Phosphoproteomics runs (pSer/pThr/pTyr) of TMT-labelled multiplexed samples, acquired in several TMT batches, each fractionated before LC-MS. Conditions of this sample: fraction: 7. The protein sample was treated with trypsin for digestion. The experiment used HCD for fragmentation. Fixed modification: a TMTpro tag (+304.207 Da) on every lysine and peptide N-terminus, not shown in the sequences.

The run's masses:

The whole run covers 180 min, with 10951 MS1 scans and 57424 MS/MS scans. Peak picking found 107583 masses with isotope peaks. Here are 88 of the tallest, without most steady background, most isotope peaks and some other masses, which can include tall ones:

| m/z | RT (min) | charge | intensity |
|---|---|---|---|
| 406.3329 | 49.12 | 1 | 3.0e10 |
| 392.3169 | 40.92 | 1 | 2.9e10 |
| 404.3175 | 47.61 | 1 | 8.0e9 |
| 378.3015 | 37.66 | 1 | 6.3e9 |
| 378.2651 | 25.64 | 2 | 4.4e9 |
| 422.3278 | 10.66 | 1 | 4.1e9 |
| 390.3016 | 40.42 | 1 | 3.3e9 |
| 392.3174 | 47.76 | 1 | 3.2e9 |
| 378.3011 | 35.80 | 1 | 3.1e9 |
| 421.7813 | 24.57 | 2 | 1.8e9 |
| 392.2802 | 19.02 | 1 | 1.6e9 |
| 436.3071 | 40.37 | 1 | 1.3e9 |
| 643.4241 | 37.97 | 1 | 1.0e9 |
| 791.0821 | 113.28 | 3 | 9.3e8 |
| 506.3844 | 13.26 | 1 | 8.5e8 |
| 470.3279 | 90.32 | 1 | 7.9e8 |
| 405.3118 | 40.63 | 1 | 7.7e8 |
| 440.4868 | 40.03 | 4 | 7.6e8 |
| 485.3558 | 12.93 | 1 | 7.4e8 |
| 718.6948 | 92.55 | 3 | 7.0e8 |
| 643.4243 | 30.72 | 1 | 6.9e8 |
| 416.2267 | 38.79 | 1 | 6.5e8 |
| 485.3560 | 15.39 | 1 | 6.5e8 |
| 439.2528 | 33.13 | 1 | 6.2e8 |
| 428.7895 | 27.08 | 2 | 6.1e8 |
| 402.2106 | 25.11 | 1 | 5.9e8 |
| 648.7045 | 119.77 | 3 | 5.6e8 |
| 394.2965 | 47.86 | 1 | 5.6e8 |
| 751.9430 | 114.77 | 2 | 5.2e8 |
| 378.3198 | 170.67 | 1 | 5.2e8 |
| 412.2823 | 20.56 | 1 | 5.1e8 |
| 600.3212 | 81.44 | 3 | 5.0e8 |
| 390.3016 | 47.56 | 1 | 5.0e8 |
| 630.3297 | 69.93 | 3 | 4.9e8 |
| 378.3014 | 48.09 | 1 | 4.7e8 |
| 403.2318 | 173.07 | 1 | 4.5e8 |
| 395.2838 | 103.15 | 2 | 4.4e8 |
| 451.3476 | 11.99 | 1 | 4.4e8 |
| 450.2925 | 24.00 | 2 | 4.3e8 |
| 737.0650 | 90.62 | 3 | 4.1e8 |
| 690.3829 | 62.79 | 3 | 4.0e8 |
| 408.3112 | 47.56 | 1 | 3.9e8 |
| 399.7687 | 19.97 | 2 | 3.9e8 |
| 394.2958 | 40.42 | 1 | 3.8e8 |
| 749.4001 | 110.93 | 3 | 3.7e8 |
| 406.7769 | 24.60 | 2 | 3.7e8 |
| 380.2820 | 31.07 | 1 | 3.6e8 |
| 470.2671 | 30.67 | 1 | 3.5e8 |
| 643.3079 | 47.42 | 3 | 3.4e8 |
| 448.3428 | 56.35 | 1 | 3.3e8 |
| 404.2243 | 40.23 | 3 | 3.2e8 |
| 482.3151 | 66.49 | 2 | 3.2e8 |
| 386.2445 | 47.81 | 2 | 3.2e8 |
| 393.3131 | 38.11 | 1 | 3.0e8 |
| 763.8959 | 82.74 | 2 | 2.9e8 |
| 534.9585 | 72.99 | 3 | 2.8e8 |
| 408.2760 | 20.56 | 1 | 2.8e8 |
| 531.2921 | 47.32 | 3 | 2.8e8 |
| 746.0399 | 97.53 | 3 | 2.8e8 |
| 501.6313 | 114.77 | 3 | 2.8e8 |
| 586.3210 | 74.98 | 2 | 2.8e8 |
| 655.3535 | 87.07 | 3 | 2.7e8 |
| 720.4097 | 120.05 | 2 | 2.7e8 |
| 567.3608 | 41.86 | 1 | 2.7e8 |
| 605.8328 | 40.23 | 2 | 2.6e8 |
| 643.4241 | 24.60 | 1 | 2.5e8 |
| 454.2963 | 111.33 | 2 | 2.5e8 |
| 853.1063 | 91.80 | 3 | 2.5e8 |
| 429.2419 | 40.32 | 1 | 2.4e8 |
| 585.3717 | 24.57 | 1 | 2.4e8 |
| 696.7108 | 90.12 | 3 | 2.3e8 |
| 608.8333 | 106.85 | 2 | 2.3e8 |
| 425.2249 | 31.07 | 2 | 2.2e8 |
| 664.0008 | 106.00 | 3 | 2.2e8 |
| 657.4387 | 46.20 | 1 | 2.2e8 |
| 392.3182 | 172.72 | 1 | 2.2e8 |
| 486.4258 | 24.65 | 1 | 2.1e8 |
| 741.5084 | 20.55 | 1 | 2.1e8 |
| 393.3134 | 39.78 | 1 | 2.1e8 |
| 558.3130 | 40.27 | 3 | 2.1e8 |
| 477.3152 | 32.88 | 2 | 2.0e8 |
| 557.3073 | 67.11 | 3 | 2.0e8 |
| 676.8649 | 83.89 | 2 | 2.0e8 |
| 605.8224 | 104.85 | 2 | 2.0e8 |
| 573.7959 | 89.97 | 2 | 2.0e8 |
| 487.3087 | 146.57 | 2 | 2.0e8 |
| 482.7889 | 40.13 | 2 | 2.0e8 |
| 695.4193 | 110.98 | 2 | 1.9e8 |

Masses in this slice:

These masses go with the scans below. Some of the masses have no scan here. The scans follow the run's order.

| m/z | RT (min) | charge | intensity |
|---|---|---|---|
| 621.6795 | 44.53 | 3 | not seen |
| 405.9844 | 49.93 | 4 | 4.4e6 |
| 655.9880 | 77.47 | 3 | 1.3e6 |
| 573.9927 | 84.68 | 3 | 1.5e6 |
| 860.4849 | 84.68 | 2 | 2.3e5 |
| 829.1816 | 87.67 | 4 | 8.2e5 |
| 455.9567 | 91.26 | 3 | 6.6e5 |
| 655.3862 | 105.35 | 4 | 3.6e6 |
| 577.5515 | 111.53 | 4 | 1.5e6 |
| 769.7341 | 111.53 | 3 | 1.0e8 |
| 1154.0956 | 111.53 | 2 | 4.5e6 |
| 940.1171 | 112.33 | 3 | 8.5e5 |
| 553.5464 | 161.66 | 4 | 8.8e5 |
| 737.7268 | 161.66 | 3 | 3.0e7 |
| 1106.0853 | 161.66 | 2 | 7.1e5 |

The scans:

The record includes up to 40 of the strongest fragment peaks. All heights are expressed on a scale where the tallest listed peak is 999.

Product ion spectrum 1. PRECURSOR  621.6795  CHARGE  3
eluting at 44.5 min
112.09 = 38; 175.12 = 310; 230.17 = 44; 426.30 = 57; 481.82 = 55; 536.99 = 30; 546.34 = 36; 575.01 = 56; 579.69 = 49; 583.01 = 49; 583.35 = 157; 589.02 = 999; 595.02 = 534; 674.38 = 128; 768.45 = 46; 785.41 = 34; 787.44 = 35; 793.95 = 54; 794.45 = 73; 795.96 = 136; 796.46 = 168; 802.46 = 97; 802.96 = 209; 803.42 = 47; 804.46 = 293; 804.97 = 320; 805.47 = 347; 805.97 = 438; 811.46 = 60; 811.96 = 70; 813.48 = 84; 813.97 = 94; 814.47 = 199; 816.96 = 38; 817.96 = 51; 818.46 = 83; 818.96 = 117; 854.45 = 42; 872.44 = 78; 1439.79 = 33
Annotation:
175.12: y1 +R
674.38: y6
803.42: y7 +E
785.41: y7-H2O
872.44: y8-H3PO4
481.82: b3-H3PO4 2+
546.34: b4-H3PO4 2+
589.02: parent-H3PO4 3+
112.09: immonium R-NH3
Sequence: KRS[+79.9663]EGLSLER
Confidence: likely, 80%

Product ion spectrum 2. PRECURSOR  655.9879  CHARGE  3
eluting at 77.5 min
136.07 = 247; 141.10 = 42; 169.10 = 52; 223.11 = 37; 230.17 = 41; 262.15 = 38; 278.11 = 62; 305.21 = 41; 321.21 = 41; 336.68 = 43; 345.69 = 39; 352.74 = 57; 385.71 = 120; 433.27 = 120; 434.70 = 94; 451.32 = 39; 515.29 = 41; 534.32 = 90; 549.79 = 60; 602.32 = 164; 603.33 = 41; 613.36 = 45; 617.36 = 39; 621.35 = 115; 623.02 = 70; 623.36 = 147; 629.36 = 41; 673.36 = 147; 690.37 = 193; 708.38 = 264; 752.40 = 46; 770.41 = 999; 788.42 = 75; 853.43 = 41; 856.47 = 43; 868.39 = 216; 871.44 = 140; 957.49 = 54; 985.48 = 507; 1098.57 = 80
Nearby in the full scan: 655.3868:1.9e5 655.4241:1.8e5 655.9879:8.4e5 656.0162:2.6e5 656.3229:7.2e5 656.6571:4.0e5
Annotation:
262.15: y2 +SR
868.39: y8
434.70: y8 2+
433.27: b1 +Q
534.32: b2 +T
621.35: b3 +S
708.38: b4 +S
871.44: b5 +Y
985.48: b6 +N
1098.57: b7 +I
515.29: y5-H3PO4
602.32: y6-H3PO4
673.36: y7-H3PO4
770.41: y8-H3PO4
385.71: y8-H3PO4 2+
603.33: b3-H2O
690.37: b4-H2O
853.43: b5-H2O
957.49: a6
141.10: internal PA-CO
169.10: internal PA
278.11: internal YN
136.07: immonium Y
305.21: whole tag
Sequence: QTSSYNIPASAS[+79.9663]ISR
Confidence: likely, 75%
Alternative assignments: QTSSYNIPAS[+79.9663]ASISR (long shot, 10%); QTSSYNIPASASIS[+79.9663]R (long shot, 10%)

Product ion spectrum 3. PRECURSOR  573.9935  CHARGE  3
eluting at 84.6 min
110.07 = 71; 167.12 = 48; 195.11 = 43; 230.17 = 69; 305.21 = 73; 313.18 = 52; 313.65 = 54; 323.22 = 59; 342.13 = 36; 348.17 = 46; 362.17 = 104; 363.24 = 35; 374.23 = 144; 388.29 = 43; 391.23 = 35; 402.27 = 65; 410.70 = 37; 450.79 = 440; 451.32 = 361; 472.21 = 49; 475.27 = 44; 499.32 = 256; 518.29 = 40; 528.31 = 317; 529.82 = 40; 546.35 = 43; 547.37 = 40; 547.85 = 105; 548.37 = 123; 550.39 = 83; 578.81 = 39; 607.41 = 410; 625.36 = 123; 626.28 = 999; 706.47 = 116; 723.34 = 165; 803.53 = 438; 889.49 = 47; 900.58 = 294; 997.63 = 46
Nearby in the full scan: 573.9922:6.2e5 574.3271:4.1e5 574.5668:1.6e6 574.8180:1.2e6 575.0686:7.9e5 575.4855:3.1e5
Annotation:
451.32: y1 +K
550.39: y2 +V
607.41: y3 +G
706.47: y4 +V
803.53: y5 +P
402.27: y5 2+
900.58: y6 +P
450.79: y6 2+
997.63: y7 +P
499.32: y7 2+
547.85: y8 2+ +P
472.21: b1 +S[+79.9663]
626.28: b3 +PG
723.34: b4 +P
528.31: b3-H3PO4
625.36: b4-H3PO4
167.12: internal PP-CO
195.11: internal PP
391.23: internal PPPV
305.21: whole tag
Sequence: S[+79.9663]PGPPPPVGVK
Confidence: near certain, 99%

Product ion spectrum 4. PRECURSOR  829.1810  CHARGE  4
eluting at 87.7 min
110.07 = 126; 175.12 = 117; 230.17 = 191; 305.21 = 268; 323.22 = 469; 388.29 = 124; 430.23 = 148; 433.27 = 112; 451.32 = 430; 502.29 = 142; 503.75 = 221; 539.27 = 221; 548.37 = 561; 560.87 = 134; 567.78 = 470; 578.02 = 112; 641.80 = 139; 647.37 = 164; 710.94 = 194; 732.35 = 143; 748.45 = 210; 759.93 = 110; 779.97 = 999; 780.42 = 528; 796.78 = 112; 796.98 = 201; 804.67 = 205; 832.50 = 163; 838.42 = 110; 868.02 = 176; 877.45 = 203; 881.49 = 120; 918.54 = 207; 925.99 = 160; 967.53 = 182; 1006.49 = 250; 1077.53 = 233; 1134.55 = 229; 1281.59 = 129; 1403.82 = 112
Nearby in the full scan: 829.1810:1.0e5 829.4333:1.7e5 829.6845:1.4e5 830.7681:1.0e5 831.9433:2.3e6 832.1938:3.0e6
Annotation:
451.32: y1 +K
548.37: y2 +P
759.93: y8 2+
881.49: y11 2+ +ATA
967.53: y13 2+ +TA
433.27: b1 +Q
647.37: b3 +VD
877.45: b5 +TE
1006.49: b6 +E
1077.53: b7 +A
1134.55: b8 +G
1281.59: b9 +M[+15.9949]
560.87: y5-H3PO4 2+
710.94: y8-H3PO4 2+
796.98: y10-H3PO4 2+
832.50: y11-H3PO4 2+
868.02: y12-H3PO4 2+
918.54: y13-H3PO4 2+
305.21: whole tag
Sequence: QVDTEEAGM[+15.9949]VTAATASNVKAS[+79.9663]PK
Confidence: very likely, 95%

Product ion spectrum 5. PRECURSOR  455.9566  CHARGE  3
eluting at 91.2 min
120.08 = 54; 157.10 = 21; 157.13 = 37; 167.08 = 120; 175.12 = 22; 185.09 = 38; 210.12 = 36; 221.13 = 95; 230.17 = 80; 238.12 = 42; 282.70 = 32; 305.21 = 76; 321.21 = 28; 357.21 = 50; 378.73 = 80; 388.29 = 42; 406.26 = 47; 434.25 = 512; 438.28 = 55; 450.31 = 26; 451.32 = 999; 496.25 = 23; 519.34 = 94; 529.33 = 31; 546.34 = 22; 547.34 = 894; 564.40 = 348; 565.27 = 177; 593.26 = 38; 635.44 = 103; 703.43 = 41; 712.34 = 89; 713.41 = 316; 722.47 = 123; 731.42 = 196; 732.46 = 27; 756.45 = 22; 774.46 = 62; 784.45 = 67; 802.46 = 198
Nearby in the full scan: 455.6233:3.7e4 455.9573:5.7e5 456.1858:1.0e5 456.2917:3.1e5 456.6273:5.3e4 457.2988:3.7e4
Annotation:
451.32: y1 +K
564.40: y2 +L
282.70: y2 2+
635.44: y3 +A
722.47: y4 +S
434.25: b1 +E
547.34: b2 +L
731.42: b4 +PS
802.46: b5 +A
529.33: b2-H2O
713.41: b4-H2O
784.45: b5-H2O
406.26: a1
519.34: a2
703.43: a4
774.46: a5
157.10: internal PS-CO
167.08: internal PS-H2O
185.09: internal PS
305.21: whole tag
Sequence: ELPSALK
Confidence: long shot, 35%
Alternative assignments: ELPSAIK (long shot, 30%); EIPSALK (long shot, 30%)

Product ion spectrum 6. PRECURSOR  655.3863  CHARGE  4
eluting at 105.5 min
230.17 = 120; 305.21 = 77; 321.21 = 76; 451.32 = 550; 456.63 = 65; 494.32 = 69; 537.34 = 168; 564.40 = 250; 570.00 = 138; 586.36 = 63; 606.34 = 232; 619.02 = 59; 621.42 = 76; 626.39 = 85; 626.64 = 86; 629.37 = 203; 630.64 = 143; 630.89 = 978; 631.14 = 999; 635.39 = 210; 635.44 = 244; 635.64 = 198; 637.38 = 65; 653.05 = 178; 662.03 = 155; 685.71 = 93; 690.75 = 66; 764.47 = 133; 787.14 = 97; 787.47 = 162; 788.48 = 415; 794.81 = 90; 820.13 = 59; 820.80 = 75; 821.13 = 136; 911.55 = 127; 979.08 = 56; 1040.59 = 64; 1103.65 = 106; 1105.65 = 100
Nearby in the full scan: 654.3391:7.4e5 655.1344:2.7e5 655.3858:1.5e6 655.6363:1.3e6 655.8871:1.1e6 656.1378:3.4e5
Annotation:
451.32: y1 +K
564.40: y2 +L
635.44: y3 +A
764.47: y4 +E
911.55: y5 +F
1040.59: y6 +E
570.00: b6 3+
619.02: b7 3+ +F
662.03: b8 3+ +E
685.71: b9 3+ +A
979.08: b9-H3PO4 2+
630.89: parent-H3PO4 4+
305.21: whole tag
631.14: parent-H3PO4 4+ M+1
Sequence: KKS[+79.9663]ELEFEALK
Confidence: very likely, 95%

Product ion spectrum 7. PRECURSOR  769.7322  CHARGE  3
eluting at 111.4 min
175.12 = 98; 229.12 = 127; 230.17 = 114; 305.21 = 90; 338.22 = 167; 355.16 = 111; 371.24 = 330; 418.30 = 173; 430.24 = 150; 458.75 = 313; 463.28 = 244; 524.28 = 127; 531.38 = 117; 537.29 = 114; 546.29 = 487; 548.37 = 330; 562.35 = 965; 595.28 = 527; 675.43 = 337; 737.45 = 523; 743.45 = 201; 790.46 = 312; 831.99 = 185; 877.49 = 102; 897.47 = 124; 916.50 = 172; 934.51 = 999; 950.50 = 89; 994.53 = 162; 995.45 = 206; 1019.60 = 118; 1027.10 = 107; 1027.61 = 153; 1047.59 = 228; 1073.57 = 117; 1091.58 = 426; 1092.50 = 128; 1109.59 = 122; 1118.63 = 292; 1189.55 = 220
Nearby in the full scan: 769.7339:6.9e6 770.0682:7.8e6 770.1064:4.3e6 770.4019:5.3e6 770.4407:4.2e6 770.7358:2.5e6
Annotation:
175.12: y1 +R
371.24: y3 +PV
995.45: y9
1092.50: y10 +P
1189.55: y11 +P
595.28: y11 2+
463.28: b2 +SA
562.35: b3 +V
675.43: b4 +L
790.46: b5 +D
877.49: b6 +S
934.51: b7 +G
1047.59: b8 +L
1118.63: b9 +A
897.47: y9-H3PO4
994.53: y10-H3PO4
1091.58: y11-H3PO4
546.29: y11-H3PO4 2+
916.50: b7-H2O
1019.60: a8
229.12: internal LD
355.16: internal PGEA
305.21: whole tag
Sequence: SAVLDSGLAPPGEAVTS[+79.9663]PVR
Confidence: likely, 80%
Alternative assignments: SAVLDSGLAPPGEAVT[+79.9663]SPVR (long shot, 10%)

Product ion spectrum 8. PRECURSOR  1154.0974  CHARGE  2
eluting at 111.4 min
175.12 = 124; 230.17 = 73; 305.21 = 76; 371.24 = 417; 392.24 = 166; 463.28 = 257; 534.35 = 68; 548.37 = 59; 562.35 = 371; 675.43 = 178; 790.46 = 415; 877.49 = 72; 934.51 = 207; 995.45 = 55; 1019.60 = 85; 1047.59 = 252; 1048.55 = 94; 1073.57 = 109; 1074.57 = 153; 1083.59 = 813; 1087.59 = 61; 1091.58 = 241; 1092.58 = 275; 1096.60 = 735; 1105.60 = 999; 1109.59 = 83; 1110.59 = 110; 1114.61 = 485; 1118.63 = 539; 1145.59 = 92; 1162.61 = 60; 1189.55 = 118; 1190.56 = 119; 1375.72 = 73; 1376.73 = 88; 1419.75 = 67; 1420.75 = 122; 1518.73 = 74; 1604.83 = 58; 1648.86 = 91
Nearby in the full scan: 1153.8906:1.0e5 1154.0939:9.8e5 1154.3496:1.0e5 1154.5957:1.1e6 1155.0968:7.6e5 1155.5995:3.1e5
Annotation:
175.12: y1 +R
371.24: y3 +PV
995.45: y9
1189.55: y11 +PP
392.24: b1 +S
463.28: b2 +A
562.35: b3 +V
675.43: b4 +L
790.46: b5 +D
877.49: b6 +S
934.51: b7 +G
1047.59: b8 +L
1118.63: b9 +A
1091.58: y11-H3PO4
1162.61: y12-H3PO4
1419.75: y15-H3PO4
534.35: a3
1019.60: a8
305.21: whole tag
1092.58: y11-H3PO4 M+1
1190.56: y11 M+1
Sequence: SAVLDSGLAPPGEAVTS[+79.9663]PVR
Confidence: very likely, 90%

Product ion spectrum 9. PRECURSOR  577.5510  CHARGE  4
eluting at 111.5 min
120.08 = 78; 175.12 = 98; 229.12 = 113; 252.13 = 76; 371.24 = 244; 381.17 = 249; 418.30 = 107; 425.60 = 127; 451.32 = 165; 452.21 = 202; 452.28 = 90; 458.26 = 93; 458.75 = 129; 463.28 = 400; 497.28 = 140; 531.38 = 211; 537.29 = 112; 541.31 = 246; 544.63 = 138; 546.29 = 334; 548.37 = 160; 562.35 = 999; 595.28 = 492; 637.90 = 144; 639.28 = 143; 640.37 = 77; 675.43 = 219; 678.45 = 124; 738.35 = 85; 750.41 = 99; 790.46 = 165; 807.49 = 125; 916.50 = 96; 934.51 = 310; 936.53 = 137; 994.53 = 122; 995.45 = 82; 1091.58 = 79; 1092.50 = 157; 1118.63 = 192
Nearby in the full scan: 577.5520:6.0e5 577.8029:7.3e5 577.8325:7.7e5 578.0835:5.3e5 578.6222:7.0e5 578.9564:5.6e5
Same neutral mass as scan 8, in a different charge state and at about the same time. Recurring here: scan 8's b3, b4, b5, b7, b9, y1, y3 and y9.
Annotation:
175.12: y1 +R
371.24: y3 +PV
639.28: y5 +TS[+79.9663]
738.35: y6 +V
995.45: y9 +GEA
1092.50: y10 +P
595.28: y11 2+ +P
463.28: b2 +SA
562.35: b3 +V
675.43: b4 +L
790.46: b5 +D
934.51: b7 +SG
1118.63: b9 +LA
541.31: y5-H3PO4
640.37: y6-H3PO4
994.53: y10-H3PO4
1091.58: y11-H3PO4
546.29: y11-H3PO4 2+
916.50: b7-H2O
229.12: internal LD
252.13: internal PPG
381.17: internal PPGE
452.21: internal PPGEA
Sequence: SAVLDSGLAPPGEAVTS[+79.9663]PVR
Confidence: toss-up, 60%
Alternative assignments: SAVLDSGLAPPGEAVT[+79.9663]SPVR (toss-up, 40%)

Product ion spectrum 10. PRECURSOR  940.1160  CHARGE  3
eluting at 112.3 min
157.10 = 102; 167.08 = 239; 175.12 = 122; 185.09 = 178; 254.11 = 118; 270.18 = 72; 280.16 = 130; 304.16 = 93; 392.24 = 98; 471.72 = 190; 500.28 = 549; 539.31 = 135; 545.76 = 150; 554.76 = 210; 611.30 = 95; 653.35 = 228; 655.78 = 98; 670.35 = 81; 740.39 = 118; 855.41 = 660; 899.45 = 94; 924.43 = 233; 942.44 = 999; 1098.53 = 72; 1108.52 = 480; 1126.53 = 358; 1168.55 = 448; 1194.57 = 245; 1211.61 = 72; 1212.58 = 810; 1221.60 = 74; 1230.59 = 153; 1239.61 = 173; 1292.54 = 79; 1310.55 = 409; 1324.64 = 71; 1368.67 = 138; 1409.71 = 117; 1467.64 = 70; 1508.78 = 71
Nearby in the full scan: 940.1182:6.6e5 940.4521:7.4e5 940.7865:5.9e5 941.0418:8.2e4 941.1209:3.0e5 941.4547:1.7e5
Annotation:
175.12: y1 +R
304.16: y2 +E
500.28: y4 +PV
1310.55: y11
655.78: y11 2+
392.24: b1 +S
539.31: b2 +F
653.35: b3 +N
740.39: b4 +S
855.41: b5 +D
942.44: b6 +S
1126.53: b8 +PS
1239.61: b9 +I
1409.71: b11 +IG
1508.78: b12 +V
670.35: y6-H3PO4
899.45: y8-H3PO4
1212.58: y11-H3PO4
1292.54: y11-H2O
1368.67: y13-H3PO4
924.43: b6-H2O
1108.52: b8-H2O
1221.60: b9-H2O
1098.53: a8
1211.61: a9
157.10: internal GV
167.08: internal SP-H2O
185.09: internal SP
270.18: internal IGV
Sequence: SFNSDSPSIIGVPSETQTS[+79.9663]PVER
Confidence: very likely, 85%
Alternative assignments: SFNSDSPSIIGVPSETQT[+79.9663]SPVER (long shot, 10%)

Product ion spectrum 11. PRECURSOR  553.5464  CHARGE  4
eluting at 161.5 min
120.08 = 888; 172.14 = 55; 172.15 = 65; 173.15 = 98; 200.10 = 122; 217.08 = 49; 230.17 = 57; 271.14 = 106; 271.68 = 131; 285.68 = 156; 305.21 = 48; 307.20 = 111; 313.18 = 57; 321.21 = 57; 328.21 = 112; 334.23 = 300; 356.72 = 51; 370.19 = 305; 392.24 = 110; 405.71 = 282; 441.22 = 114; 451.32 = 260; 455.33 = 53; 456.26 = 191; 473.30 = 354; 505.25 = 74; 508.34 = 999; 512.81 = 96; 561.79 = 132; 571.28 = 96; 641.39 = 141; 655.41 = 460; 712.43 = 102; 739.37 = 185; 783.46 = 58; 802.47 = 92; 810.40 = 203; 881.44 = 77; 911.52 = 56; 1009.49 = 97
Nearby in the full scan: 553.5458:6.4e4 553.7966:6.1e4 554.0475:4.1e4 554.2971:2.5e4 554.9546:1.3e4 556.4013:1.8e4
Annotation:
451.32: y1 +K
508.34: y2 +G
655.41: y3 +F
328.21: y3 2+
802.47: y4 +F
571.28: b2 +VS[+79.9663]
739.37: b4 +PA
810.40: b5 +A
881.44: b6 +A
1009.49: b7 +Q
473.30: b2-H3PO4
641.39: b4-H3PO4
712.43: b5-H3PO4
783.46: b6-H3PO4
911.52: b7-H3PO4
200.10: internal AQ
217.08: internal DT
271.14: internal AAQ
313.18: internal AQL
120.08: immonium F
305.21: whole tag
Sequence: VS[+79.9663]PAAAQLADTFFGK
Confidence: very likely, 95%

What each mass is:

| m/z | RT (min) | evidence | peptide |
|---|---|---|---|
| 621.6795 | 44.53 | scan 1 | KRS[+79.9663]EGLSLER (uncertain) |
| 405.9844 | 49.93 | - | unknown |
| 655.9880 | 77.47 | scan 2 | QTSSYNIPASAS[+79.9663]ISR (site uncertain) |
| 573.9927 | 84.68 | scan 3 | S[+79.9663]PGPPPPVGVK |
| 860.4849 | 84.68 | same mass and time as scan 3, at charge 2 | S[+79.9663]PGPPPPVGVK |
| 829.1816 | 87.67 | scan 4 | QVDTEEAGM[+15.9949]VTAATASNVKAS[+79.9663]PK |
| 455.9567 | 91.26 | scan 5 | ELPSALK (I or L uncertain) |
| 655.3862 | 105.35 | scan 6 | KKS[+79.9663]ELEFEALK |
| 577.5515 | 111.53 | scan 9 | SAVLDSGLAPPGEAVTS[+79.9663]PVR (site uncertain) |
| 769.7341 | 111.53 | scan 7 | SAVLDSGLAPPGEAVTS[+79.9663]PVR (site uncertain) |
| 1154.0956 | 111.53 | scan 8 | SAVLDSGLAPPGEAVTS[+79.9663]PVR |
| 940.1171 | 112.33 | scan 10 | SFNSDSPSIIGVPSETQTS[+79.9663]PVER (site uncertain) |
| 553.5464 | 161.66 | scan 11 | VS[+79.9663]PAAAQLADTFFGK |
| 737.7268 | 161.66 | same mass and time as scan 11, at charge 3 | VS[+79.9663]PAAAQLADTFFGK |
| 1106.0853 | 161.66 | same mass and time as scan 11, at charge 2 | VS[+79.9663]PAAAQLADTFFGK |